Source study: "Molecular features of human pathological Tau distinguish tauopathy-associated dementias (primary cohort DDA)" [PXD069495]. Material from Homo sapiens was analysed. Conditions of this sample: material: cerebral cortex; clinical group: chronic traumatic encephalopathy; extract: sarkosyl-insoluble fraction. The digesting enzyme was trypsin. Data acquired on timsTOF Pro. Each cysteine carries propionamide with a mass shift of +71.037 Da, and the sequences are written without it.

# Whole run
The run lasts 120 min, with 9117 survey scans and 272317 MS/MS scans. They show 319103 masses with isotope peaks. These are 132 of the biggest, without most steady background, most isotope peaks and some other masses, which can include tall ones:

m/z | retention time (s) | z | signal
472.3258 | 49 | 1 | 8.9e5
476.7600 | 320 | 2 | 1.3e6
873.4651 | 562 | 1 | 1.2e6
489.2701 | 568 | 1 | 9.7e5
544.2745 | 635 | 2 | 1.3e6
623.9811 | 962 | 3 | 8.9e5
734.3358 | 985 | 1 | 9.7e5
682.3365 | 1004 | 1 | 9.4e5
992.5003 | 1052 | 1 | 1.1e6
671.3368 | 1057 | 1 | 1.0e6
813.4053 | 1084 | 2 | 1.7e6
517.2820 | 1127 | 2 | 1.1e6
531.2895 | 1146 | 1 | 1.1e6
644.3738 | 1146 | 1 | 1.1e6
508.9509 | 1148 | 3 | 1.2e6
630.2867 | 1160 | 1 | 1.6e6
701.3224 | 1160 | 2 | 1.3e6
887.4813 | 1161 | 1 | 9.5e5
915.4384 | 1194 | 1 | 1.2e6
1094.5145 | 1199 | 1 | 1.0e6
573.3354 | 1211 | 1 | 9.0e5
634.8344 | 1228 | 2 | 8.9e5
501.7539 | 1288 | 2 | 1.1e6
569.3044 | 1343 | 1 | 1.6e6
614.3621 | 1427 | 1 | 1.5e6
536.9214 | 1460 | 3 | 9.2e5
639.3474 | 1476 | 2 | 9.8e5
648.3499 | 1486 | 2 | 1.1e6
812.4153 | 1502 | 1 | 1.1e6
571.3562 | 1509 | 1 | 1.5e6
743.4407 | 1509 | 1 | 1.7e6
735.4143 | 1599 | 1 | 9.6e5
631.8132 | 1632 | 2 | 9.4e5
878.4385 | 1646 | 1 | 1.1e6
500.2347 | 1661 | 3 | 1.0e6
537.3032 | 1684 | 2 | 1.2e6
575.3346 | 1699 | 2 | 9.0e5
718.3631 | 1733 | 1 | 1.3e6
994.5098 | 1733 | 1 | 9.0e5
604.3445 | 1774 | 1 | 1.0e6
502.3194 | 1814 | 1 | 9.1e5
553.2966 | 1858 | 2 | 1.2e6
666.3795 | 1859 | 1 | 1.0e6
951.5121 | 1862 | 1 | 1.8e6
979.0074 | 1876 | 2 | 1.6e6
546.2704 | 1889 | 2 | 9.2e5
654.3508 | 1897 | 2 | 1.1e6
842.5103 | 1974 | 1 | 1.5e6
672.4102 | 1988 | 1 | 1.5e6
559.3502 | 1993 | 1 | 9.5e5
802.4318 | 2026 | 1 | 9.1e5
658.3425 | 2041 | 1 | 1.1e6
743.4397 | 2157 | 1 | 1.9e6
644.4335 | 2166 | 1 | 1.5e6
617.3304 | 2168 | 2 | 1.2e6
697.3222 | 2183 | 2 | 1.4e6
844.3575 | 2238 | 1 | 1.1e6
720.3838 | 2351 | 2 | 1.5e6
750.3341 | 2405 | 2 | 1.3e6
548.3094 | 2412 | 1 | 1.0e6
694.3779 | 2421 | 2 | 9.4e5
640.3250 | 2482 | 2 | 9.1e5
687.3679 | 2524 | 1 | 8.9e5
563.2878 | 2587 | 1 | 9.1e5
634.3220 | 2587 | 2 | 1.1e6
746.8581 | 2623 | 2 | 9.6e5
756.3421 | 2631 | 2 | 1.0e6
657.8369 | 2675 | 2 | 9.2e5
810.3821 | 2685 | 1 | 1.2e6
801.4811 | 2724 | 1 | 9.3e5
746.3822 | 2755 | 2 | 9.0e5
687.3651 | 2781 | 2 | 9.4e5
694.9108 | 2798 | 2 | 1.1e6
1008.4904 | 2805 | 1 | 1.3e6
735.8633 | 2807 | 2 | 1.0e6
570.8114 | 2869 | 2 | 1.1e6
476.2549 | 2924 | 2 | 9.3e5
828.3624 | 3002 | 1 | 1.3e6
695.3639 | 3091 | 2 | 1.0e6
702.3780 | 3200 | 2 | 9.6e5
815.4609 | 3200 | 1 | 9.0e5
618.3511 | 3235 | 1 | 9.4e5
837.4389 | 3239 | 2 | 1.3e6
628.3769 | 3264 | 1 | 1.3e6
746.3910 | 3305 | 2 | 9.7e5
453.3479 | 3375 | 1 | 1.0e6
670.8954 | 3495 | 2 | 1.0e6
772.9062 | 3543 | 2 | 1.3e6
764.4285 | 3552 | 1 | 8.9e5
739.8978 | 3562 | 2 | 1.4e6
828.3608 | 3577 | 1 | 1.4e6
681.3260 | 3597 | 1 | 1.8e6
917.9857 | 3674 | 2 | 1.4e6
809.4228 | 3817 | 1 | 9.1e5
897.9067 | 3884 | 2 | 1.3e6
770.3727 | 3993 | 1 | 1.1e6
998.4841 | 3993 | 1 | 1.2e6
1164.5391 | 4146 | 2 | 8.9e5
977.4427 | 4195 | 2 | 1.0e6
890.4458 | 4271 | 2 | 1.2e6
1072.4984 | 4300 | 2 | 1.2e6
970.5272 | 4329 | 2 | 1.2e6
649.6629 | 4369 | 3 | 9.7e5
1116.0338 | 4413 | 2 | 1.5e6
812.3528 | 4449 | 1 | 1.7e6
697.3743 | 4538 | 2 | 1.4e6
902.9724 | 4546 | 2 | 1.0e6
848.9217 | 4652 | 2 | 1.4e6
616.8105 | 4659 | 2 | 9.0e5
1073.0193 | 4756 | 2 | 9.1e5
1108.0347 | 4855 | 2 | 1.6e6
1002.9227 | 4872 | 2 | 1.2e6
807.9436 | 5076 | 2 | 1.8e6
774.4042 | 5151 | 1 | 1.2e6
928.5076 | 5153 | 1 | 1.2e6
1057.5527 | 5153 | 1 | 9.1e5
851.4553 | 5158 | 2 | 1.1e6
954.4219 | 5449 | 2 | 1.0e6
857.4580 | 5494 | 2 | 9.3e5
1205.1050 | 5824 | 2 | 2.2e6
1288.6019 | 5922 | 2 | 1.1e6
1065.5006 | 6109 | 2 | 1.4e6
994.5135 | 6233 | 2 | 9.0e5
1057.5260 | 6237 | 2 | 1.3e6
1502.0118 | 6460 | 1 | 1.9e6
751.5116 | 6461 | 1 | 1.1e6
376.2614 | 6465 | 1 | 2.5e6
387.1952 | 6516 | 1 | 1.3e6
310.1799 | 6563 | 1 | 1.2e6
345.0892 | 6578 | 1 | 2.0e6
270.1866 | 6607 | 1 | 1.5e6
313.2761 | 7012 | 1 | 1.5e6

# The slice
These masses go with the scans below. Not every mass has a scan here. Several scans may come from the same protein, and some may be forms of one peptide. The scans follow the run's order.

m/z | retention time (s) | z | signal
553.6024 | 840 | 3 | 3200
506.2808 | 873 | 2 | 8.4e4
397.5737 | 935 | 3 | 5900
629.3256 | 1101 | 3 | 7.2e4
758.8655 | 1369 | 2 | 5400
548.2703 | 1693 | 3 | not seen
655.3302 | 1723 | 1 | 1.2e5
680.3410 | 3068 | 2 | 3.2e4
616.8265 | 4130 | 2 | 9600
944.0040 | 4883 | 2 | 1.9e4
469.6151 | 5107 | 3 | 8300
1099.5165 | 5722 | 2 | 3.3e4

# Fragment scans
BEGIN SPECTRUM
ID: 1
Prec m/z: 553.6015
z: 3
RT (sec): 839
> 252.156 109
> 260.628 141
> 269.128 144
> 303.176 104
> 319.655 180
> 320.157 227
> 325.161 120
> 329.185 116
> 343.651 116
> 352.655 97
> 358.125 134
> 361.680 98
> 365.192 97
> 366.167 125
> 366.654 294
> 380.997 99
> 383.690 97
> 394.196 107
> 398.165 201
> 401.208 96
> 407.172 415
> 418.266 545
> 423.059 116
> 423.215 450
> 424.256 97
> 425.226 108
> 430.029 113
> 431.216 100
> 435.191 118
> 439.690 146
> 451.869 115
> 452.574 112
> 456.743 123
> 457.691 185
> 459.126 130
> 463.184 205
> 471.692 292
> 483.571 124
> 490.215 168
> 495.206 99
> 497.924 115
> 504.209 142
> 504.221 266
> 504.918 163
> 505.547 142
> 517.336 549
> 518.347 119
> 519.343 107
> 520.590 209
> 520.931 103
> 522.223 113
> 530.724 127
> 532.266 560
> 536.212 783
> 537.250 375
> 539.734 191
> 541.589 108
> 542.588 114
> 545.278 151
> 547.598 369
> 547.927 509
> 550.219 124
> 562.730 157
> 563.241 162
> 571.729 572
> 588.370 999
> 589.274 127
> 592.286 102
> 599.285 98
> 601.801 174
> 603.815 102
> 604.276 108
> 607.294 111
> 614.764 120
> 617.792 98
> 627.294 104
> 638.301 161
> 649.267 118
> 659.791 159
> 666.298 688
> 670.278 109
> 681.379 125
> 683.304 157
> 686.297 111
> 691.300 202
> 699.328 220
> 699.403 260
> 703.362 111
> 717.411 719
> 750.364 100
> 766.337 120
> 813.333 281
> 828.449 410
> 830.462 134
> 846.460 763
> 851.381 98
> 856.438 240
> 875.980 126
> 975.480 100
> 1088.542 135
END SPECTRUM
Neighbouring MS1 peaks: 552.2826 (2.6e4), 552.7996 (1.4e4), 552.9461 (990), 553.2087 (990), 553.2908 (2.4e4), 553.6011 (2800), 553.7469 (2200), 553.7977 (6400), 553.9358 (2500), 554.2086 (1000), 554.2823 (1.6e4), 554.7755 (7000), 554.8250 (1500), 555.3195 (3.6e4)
Best match: ERHNEM[Oxidation]EEAVGTIK, probability 99%
From: Serine/threonine-protein kinase MRCK beta (CDC42BPB, Q9Y5S2)
Annotation: [(418.266, "y4"), (517.336, "y5"), (588.370, "y6"), (717.411, "y7"), (846.460, "y8"), (423.215, "b3"), (537.250, "b4"), (269.128, "b4(2+)"), (666.298, "b5"), (813.333, "b6"), (407.172, "b6(2+)"), (471.692, "b7(2+)"), (536.212, "b8(2+)"), (571.729, "b9(2+)"), (699.403, "y7-18"), (828.449, "y8-18"), (975.480, "y9-18"), (649.267, "b5-17"), (398.165, "b6-18(2+)"), (463.184, "b7-17(2+)"), (562.730, "b9-18(2+)"), (691.300, "b12-18(2+)"), (638.301, "a5"), (532.266, "prec-64(3+)"), (547.598, "prec-18(3+)"), (547.927, "prec-17(3+)")]

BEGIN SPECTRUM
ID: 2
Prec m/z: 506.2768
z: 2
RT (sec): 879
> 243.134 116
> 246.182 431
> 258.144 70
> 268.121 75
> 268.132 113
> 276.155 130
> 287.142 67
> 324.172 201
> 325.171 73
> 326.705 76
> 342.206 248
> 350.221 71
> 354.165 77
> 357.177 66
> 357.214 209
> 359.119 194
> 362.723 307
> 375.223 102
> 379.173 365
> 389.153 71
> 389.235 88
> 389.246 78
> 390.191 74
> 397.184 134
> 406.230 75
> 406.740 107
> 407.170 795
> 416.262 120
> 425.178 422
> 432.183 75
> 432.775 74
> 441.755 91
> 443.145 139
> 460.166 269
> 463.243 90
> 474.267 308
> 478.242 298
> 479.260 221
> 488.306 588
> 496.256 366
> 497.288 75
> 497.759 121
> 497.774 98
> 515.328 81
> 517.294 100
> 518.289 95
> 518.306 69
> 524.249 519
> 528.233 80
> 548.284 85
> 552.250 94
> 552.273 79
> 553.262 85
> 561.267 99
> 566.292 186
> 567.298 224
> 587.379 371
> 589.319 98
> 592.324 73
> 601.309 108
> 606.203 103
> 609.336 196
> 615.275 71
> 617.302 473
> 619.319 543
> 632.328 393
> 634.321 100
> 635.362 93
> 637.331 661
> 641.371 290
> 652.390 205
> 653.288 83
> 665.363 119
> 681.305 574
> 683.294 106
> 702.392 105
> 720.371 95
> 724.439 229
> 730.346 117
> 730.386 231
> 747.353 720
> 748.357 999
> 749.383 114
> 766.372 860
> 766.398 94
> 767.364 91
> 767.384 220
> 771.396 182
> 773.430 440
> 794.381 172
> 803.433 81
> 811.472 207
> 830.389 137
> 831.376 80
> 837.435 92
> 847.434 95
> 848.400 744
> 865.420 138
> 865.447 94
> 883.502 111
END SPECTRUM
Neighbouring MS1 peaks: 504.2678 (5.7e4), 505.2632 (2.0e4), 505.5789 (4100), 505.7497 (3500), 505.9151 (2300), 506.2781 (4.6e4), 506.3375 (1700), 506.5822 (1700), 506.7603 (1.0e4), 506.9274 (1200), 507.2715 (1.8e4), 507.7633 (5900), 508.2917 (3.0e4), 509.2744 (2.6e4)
Best match: EASHVLEVK, probability 99%
From: Serine/threonine-protein kinase MRCK beta (CDC42BPB, Q9Y5S2)
Annotation: [(246.182, "y2"), (375.223, "y3"), (488.306, "y4"), (587.379, "y5"), (724.439, "y6"), (362.723, "y6(2+)"), (811.472, "y7"), (406.230, "y7(2+)"), (441.755, "y8(2+)"), (425.178, "b4"), (524.249, "b5"), (637.331, "b6"), (766.372, "b7"), (865.447, "b8"), (357.214, "y3-18"), (407.170, "b4-18"), (619.319, "b6-18"), (748.357, "b7-18"), (847.434, "b8-18"), (397.184, "a4"), (496.256, "a5"), (609.336, "a6"), (497.759, "prec-17(2+)"), (350.221, "HVL internal"), (479.260, "HVLE internal")]

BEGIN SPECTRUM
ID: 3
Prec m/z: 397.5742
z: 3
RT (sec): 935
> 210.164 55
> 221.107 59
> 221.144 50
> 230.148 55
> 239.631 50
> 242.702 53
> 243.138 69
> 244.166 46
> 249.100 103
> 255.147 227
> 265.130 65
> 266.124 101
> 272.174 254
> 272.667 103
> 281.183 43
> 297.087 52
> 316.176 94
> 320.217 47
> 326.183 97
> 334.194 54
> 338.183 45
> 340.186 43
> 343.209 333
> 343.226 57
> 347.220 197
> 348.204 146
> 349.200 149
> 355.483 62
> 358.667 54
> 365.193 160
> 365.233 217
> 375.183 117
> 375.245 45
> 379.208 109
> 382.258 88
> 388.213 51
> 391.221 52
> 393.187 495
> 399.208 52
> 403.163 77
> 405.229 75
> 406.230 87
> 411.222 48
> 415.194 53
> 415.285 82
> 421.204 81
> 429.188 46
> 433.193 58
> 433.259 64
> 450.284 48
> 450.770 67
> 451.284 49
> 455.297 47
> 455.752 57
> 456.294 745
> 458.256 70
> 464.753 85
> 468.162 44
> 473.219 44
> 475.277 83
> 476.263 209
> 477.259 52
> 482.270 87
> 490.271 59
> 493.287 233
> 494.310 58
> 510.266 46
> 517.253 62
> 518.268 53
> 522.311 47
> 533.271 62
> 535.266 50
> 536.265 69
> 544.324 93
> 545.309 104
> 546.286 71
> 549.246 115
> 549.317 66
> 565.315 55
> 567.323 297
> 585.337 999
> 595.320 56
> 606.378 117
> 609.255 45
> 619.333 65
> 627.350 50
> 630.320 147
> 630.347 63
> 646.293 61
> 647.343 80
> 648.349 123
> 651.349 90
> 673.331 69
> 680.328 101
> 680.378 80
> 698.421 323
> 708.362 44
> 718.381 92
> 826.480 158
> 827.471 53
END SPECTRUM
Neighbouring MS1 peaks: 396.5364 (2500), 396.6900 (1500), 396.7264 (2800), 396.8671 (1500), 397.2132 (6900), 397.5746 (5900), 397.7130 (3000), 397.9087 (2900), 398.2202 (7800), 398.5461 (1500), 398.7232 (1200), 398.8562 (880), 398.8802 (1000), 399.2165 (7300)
Best match: KVHQIELAPR, probability 99%
From: Serine/threonine-protein kinase MRCK beta (CDC42BPB, Q9Y5S2)
Annotation: [(272.174, "y2"), (343.209, "y3"), (456.294, "y4"), (585.337, "y5"), (698.421, "y6"), (826.480, "y7"), (482.270, "y8(2+)"), (365.233, "b3"), (493.287, "b4"), (606.378, "b5"), (255.147, "y2-17"), (326.183, "y3-17"), (567.323, "y5-18"), (405.229, "y7-17(2+)"), (210.164, "b2-18"), (347.220, "b3-18"), (348.204, "b3-17"), (475.277, "b4-18"), (476.263, "b4-17"), (718.381, "b6-17"), (266.124, "HQ internal"), (365.193, "VHQ internal"), (379.208, "HQI internal"), (411.222, "ELAP internal")]

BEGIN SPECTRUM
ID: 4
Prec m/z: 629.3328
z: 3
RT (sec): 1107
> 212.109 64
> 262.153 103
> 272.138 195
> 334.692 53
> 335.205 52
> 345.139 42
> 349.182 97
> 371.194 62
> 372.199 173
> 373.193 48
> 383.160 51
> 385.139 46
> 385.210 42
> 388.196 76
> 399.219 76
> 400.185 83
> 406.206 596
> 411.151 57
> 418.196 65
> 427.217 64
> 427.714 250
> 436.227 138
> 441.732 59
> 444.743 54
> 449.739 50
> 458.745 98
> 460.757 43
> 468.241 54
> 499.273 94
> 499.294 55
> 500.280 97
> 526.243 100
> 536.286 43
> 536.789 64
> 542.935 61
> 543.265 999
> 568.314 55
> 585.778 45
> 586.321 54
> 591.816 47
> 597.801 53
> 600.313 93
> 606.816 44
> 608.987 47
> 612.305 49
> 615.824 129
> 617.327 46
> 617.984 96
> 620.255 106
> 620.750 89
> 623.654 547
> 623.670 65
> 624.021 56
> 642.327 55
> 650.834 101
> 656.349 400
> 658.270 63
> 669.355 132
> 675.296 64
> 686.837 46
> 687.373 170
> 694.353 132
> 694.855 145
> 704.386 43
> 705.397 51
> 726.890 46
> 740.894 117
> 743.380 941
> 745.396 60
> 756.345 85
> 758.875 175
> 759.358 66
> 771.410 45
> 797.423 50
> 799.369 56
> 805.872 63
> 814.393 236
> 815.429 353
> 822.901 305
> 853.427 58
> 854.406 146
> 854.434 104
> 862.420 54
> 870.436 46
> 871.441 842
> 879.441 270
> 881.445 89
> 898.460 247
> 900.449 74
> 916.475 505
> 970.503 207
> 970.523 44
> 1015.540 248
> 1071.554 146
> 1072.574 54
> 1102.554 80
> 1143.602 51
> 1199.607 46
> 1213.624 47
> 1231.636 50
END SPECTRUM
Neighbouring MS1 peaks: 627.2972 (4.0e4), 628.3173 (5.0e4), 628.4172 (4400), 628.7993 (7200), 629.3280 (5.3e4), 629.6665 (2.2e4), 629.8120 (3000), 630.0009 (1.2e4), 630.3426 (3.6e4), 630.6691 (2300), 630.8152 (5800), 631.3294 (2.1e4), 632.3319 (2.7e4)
Best match: KLQESTQTVQSLHGSSR, probability 99%
From: Serine/threonine-protein kinase MRCK beta (CDC42BPB, Q9Y5S2)
Annotation: [(262.153, "y2"), (349.182, "y3"), (406.206, "y4"), (543.265, "y5"), (272.138, "y5(2+)"), (656.349, "y6"), (743.380, "y7"), (372.199, "y7(2+)"), (871.441, "y8"), (436.227, "y8(2+)"), (970.503, "y9"), (1071.554, "y10"), (536.286, "y10(2+)"), (1199.607, "y11"), (600.313, "y11(2+)"), (650.834, "y12(2+)"), (694.353, "y13(2+)"), (758.875, "y14(2+)"), (822.901, "y15(2+)"), (879.441, "y16(2+)"), (499.294, "b4"), (586.321, "b5"), (687.373, "b6"), (815.429, "b7"), (916.475, "b8"), (458.745, "b8(2+)"), (1015.540, "b9"), (1143.602, "b10"), (615.824, "b11(2+)"), (740.894, "b13(2+)"), (388.196, "y4-18"), (526.243, "y5-17"), (853.427, "y8-18"), (854.406, "y8-17"), (427.217, "y8-18(2+)"), (427.714, "y8-17(2+)"), (642.327, "y12-17(2+)"), (814.393, "y15-17(2+)"), (870.436, "y16-18(2+)"), (568.314, "b5-18"), (669.355, "b6-18"), (797.423, "b7-18"), (399.219, "b7-18(2+)"), (898.460, "b8-18"), (449.739, "b8-18(2+)"), (499.273, "b9-18(2+)"), (1213.624, "b11-17"), (606.816, "b11-18(2+)"), (623.654, "prec-17(3+)"), (345.139, "QES internal"), (371.194, "LQE internal"), (418.196, "STQT internal"), (694.855, "y13(2+) iso1")]

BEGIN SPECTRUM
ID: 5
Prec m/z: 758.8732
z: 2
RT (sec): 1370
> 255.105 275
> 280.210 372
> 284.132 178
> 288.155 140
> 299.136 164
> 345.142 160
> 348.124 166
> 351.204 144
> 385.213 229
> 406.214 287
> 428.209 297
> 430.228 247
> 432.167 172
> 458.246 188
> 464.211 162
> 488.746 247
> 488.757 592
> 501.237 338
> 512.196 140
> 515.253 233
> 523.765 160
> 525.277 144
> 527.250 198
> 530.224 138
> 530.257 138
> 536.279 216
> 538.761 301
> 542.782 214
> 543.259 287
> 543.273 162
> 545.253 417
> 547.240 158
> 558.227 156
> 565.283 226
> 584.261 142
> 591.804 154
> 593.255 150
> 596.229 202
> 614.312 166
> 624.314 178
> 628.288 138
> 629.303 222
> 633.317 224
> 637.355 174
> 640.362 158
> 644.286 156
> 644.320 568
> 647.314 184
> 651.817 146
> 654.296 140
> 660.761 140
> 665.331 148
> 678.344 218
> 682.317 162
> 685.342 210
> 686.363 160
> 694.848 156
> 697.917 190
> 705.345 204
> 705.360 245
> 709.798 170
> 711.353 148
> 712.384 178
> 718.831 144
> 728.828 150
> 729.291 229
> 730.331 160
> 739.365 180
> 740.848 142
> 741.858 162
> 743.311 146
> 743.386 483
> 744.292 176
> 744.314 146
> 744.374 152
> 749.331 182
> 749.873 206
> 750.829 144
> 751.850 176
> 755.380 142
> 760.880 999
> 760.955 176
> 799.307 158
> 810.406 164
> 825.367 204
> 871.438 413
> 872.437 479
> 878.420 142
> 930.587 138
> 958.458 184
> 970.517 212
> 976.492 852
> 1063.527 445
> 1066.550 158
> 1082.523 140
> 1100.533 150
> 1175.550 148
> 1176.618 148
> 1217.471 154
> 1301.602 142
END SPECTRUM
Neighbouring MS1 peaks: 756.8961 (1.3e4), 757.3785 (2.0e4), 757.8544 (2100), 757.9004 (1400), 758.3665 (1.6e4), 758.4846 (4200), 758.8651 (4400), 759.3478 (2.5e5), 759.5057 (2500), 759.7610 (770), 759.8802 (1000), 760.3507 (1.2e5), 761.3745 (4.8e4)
Best match: ESTQTVQSLHGSSR, probability 45%
From: Serine/threonine-protein kinase MRCK beta (CDC42BPB, Q9Y5S2), if the peptide is right
Annotation: [(543.259, "y5"), (743.386, "y7"), (871.438, "y8"), (970.517, "y9"), (536.279, "y10(2+)"), (547.240, "b5"), (628.288, "b12(2+)"), (591.804, "y11-17(2+)"), (685.342, "y13-18(2+)"), (749.873, "prec-18(2+)")]

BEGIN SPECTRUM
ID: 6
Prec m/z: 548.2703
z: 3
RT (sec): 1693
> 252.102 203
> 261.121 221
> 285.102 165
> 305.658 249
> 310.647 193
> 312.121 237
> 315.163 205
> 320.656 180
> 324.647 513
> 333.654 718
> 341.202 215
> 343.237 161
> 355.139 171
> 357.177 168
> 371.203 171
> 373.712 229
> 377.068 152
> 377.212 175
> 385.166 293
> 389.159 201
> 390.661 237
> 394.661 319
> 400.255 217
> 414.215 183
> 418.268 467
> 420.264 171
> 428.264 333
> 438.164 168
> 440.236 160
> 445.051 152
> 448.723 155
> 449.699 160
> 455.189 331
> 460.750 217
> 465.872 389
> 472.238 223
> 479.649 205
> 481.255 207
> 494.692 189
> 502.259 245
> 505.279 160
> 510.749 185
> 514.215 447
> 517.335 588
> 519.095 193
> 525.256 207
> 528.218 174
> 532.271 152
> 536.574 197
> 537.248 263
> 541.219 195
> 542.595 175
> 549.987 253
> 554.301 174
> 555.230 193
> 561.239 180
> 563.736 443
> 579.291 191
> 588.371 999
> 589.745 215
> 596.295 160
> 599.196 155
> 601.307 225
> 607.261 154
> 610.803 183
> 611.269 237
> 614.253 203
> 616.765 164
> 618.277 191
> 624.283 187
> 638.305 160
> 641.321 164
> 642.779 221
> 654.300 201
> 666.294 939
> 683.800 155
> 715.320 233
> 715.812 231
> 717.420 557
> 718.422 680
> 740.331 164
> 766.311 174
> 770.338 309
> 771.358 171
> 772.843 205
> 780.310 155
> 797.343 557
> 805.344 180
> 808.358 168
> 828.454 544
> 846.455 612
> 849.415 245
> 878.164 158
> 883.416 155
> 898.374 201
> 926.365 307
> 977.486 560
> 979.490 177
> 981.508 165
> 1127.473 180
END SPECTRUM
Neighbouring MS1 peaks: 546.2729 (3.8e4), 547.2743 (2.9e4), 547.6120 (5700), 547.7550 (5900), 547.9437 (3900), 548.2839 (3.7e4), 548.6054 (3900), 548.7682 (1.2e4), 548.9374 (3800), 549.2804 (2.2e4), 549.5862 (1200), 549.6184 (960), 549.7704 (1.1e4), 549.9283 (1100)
Compared with scan 1, the neutral mass is about 15.99 Da lighter. Shared peaks include scan 1's b4, b5, y4, y5, y6, y7 and y8. Shifted by that mass, divided by the ion's charge: that scan's b6 to 797.343, b8(2+) to 528.218, b9(2+) to 563.736.
Best match: ERHNEMEEAVGTIK, probability 99%
From: Serine/threonine-protein kinase MRCK beta (CDC42BPB, Q9Y5S2)
Annotation: [(418.268, "y4"), (517.335, "y5"), (588.371, "y6"), (717.420, "y7"), (846.455, "y8"), (977.486, "y9"), (610.803, "y11(2+)"), (537.248, "b4"), (666.294, "b5"), (333.654, "b5(2+)"), (797.343, "b6"), (926.365, "b7"), (528.218, "b8(2+)"), (563.736, "b9(2+)"), (343.237, "y3-18"), (400.255, "y4-18"), (828.454, "y8-18"), (324.647, "b5-18(2+)"), (780.310, "b6-17"), (390.661, "b6-17(2+)"), (555.230, "b9-17(2+)"), (683.800, "b12-17(2+)"), (740.331, "b13-17(2+)"), (638.305, "a5"), (542.595, "prec-17(3+)"), (357.177, "EAVG internal")]

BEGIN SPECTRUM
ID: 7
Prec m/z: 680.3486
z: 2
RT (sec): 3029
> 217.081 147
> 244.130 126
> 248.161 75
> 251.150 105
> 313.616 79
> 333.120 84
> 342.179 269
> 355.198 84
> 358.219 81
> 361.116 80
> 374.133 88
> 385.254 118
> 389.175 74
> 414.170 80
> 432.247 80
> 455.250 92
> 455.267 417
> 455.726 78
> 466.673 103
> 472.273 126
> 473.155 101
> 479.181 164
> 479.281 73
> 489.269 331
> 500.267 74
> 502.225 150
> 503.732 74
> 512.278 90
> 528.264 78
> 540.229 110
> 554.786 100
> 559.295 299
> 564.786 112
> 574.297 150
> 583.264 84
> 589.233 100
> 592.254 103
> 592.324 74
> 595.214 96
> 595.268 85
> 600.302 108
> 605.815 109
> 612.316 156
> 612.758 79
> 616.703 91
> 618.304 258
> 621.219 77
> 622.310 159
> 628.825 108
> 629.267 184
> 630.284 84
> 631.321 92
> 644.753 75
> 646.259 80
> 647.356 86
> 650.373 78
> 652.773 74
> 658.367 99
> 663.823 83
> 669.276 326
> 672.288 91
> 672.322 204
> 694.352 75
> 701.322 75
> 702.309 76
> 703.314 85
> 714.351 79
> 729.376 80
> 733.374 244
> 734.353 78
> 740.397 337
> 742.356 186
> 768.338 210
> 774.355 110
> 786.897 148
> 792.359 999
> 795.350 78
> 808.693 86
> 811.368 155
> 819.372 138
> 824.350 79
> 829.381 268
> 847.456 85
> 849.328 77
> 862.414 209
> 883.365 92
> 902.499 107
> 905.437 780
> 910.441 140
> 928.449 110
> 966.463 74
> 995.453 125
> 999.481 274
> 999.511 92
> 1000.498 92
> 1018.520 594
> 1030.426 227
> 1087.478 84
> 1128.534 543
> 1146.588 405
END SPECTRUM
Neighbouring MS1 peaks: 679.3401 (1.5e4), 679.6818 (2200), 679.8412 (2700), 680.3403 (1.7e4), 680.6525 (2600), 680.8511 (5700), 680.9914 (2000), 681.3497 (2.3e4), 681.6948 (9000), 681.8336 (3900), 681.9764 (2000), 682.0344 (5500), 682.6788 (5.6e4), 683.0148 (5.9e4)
Best match: NVQLICEGN[Deamidated]GLK, probability 95%
From: Kinesin-associated protein 3 (KIFAP3, Q92845)
Annotation: [(432.247, "y4"), (489.269, "y5"), (618.304, "y6"), (792.359, "y7"), (905.437, "y8"), (1018.520, "y9"), (1146.588, "y10"), (342.179, "b3"), (455.267, "b4"), (928.449, "b8"), (600.302, "y6-18"), (774.355, "y7-18"), (1000.498, "y9-18"), (564.786, "y10-18(2+)"), (910.441, "b8-18")]

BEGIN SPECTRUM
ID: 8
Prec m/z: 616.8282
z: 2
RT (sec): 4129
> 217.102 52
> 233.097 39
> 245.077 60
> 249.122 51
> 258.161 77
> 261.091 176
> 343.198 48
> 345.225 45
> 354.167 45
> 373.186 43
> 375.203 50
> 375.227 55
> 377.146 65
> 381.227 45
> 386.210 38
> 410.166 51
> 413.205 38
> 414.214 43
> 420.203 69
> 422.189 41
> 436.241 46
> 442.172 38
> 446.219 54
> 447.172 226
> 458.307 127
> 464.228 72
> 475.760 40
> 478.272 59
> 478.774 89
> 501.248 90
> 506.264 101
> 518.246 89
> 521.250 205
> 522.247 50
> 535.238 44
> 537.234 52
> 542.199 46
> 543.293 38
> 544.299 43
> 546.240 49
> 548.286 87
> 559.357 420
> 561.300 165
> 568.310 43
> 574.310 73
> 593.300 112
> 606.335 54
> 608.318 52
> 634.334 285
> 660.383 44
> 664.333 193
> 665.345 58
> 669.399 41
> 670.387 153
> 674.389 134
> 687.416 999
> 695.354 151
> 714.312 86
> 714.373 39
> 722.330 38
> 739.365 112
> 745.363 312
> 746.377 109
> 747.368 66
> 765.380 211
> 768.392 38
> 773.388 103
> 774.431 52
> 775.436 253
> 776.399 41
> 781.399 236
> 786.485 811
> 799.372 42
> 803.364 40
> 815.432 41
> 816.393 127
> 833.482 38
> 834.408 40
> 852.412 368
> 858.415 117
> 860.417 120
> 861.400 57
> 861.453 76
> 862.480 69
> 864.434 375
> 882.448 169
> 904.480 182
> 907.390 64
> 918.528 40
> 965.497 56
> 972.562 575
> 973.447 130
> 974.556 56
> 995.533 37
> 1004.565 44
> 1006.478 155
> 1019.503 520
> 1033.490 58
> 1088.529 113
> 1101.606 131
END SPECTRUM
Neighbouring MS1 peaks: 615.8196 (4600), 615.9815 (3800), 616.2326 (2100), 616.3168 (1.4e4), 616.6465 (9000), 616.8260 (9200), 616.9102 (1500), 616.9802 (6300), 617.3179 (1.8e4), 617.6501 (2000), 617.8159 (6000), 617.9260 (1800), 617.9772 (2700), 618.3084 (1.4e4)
Best match: MEWVQTIGLR, probability 99%
From: Serine/threonine-protein kinase MRCK beta (CDC42BPB, Q9Y5S2)
Annotation: [(345.225, "y3"), (458.307, "y4"), (559.357, "y5"), (687.416, "y6"), (786.485, "y7"), (972.562, "y8"), (1101.606, "y9"), (261.091, "b2"), (447.172, "b3"), (546.240, "b4"), (669.399, "y6-18"), (670.387, "y6-17"), (478.272, "y8-17(2+)"), (233.097, "a2"), (518.246, "a4"), (608.318, "prec-17(2+)"), (343.198, "QTI internal"), (414.214, "WVQ internal")]

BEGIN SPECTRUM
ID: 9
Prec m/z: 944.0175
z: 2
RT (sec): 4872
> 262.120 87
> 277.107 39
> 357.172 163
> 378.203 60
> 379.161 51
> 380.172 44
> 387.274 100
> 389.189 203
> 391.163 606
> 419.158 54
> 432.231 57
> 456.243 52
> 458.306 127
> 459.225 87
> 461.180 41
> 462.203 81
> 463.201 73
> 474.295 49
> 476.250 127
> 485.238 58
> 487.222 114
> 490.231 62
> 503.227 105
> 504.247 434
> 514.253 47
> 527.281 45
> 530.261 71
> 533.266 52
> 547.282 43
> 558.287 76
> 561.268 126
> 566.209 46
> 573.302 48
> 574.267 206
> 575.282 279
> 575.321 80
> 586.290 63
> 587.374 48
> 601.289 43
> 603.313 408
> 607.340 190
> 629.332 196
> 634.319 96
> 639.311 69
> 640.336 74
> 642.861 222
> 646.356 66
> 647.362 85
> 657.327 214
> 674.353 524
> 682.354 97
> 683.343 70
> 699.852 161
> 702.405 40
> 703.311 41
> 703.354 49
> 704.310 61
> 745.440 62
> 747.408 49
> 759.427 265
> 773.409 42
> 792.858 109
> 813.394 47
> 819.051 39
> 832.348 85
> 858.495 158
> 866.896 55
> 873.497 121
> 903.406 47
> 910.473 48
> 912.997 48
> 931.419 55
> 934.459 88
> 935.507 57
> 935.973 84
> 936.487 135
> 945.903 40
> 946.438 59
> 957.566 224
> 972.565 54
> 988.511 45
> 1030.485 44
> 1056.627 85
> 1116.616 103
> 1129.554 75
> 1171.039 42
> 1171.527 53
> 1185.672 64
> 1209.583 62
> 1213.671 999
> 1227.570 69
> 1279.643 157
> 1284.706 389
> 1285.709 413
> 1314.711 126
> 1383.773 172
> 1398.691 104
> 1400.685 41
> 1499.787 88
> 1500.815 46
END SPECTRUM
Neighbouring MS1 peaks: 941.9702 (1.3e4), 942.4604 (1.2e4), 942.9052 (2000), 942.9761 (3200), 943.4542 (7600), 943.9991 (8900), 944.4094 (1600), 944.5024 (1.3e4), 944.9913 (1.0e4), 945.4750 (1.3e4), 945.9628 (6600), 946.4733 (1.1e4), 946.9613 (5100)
Best match: FNEIVAPGSVQCLAVLR, probability 99%
From: Serine/threonine-protein kinase MRCK beta (CDC42BPB, Q9Y5S2)
Annotation: [(387.274, "y3"), (458.306, "y4"), (745.440, "y6"), (873.497, "y7"), (972.565, "y8"), (1116.616, "y10"), (1213.671, "y11"), (607.340, "y11(2+)"), (1284.706, "y12"), (642.861, "y12(2+)"), (1383.773, "y13"), (262.120, "b2"), (391.163, "b3"), (504.247, "b4"), (603.313, "b5"), (674.353, "b6"), (487.222, "b4-17"), (586.290, "b5-17"), (657.327, "b6-17"), (476.250, "a4"), (575.321, "a5"), (646.356, "a6"), (935.507, "prec-17(2+)"), (456.243, "NEIV internal"), (1285.709, "y12 iso1")]
Likely co-fragmented peptide: M[Oxidation]QINAEEVVVGDLVEVK, charge 2, m/z 944.49; its peaks: y4 474.295, b4 503.227, b5 574.267, y5 587.374, y6 702.405, b6 703.311, y7 759.427, b7 832.348, y8 858.495, b8 931.419, y9 957.566, b9 1030.485, y10 1056.627, b10 1129.554, y11 1185.672, y12 1314.711, y14 1499.787

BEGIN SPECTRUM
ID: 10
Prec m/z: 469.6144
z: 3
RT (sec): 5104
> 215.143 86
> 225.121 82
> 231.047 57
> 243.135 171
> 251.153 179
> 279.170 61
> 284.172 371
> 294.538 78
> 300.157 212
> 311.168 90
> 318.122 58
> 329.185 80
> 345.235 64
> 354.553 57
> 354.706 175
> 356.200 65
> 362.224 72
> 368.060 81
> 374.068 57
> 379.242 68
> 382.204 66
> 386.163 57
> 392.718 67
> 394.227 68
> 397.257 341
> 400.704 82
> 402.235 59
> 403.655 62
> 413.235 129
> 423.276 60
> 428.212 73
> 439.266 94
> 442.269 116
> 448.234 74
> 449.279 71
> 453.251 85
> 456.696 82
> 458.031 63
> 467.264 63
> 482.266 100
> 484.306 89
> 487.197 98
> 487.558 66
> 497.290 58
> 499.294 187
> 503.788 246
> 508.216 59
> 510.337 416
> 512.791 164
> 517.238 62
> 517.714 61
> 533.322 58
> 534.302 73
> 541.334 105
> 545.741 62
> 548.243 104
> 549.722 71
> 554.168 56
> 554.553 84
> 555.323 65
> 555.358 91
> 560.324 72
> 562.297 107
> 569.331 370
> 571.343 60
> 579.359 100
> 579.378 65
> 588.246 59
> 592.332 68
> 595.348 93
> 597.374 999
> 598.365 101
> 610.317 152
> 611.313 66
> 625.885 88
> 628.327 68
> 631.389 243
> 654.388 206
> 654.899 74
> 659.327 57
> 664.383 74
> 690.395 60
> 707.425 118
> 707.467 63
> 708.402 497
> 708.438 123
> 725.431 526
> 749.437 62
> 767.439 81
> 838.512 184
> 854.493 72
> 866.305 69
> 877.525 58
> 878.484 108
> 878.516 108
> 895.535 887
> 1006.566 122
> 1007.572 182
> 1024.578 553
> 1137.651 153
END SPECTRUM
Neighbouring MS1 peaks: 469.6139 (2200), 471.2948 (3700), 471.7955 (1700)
Best match: VGILEGLQSILHK, probability 99%
From: Serine/threonine-protein kinase MRCK beta (CDC42BPB, Q9Y5S2)
Annotation: [(284.172, "y2"), (397.257, "y3"), (510.337, "y4"), (597.374, "y5"), (725.431, "y6"), (838.512, "y7"), (895.535, "y8"), (1024.578, "y9"), (512.791, "y9(2+)"), (1137.651, "y10"), (625.885, "y11(2+)"), (654.388, "y12(2+)"), (569.331, "b6"), (579.359, "y5-18"), (707.425, "y6-18"), (708.402, "y6-17"), (354.706, "y6-17(2+)"), (877.525, "y8-18"), (878.516, "y8-17"), (439.266, "y8-18(2+)"), (1006.566, "y9-18"), (503.788, "y9-18(2+)"), (560.324, "y10-18(2+)"), (541.334, "a6"), (225.121, "LE-18 internal"), (243.135, "LE internal"), (251.153, "LH internal"), (300.157, "LEG internal"), (428.212, "EGLQ internal"), (442.269, "LQSI internal")]

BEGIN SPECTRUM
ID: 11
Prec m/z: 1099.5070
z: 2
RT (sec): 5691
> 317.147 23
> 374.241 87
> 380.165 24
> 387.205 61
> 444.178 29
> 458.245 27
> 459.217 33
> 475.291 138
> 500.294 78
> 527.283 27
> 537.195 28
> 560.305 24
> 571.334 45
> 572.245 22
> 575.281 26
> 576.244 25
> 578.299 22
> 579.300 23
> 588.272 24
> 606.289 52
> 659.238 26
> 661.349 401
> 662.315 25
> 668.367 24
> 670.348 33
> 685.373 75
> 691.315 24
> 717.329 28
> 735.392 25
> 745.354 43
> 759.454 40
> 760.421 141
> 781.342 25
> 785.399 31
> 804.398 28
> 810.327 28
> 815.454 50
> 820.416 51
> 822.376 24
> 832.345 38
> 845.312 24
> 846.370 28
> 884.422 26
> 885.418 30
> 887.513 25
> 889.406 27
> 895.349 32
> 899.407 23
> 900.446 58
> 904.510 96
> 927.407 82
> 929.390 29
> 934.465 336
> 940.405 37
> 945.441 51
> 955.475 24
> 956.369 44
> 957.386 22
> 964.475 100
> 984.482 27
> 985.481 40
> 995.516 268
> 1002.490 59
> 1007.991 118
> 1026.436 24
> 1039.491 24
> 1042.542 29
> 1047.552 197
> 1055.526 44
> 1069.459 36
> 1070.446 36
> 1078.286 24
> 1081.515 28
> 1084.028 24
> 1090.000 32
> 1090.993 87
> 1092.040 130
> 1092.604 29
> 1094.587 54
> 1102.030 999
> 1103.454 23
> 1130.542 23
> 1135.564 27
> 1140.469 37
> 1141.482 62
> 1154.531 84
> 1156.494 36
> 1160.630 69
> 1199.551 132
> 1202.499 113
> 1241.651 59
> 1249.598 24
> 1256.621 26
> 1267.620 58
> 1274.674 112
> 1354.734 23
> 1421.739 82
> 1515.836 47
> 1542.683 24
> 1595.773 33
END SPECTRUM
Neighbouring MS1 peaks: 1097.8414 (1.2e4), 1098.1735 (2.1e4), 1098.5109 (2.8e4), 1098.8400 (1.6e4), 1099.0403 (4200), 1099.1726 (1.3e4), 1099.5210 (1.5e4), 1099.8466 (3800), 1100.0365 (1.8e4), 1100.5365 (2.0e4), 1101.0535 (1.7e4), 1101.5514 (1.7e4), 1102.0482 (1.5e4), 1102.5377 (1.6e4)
Best match: VCDNTLDIIAEYDEEWAK, probability 90%
From: Kinesin-associated protein 3 (KIFAP3, Q92845)
Annotation: [(662.315, "y5"), (940.405, "y7"), (1069.459, "y8"), (1140.469, "y9"), (717.329, "b6"), (832.345, "b7"), (945.441, "b8"), (387.205, "y3-17"), (927.407, "b8-18"), (1090.993, "prec-17(2+)")]
Likely co-fragmented peptide: M[Oxidation]SNYDTDLFVPYFEAIQK, charge 2, m/z 1099.02; its peaks: b8 956.369, y8 995.516, y9 1094.587, b10 1202.499, y10 1241.651, y11 1354.734

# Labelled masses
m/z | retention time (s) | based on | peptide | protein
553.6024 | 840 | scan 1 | ERHNEM[Oxidation]EEAVGTIK | CDC42BPB
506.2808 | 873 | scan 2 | EASHVLEVK | CDC42BPB
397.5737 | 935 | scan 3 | KVHQIELAPR | CDC42BPB
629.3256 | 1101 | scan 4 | KLQESTQTVQSLHGSSR | CDC42BPB
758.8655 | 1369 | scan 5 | ESTQTVQSLHGSSR (only a guess) | CDC42BPB, if the peptide is right
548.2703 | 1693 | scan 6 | ERHNEMEEAVGTIK | CDC42BPB
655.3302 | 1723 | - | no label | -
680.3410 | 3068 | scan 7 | NVQLICEGN[Deamidated]GLK | KIFAP3
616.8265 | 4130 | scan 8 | MEWVQTIGLR | CDC42BPB
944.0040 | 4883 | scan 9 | FNEIVAPGSVQCLAVLR | CDC42BPB
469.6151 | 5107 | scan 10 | VGILEGLQSILHK | CDC42BPB
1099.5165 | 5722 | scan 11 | VCDNTLDIIAEYDEEWAK | KIFAP3

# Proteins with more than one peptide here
- Scans 1, 2, 3, 4, 6, 8, 9 and 10: 7 peptides of Serine/threonine-protein kinase MRCK beta (CDC42BPB, Q9Y5S2). These scans cover residues 460-476, 705-713, 746-759, 1206-1218, 1280-1289, 1367-1383 and 1492-1501 of its 1711 residues. Scan 5 may belong here too.
- Scans 7 and 11: 2 peptides of Kinesin-associated protein 3 (KIFAP3, Q92845). These scans cover residues 458-469 and 652-669 of its 792 residues.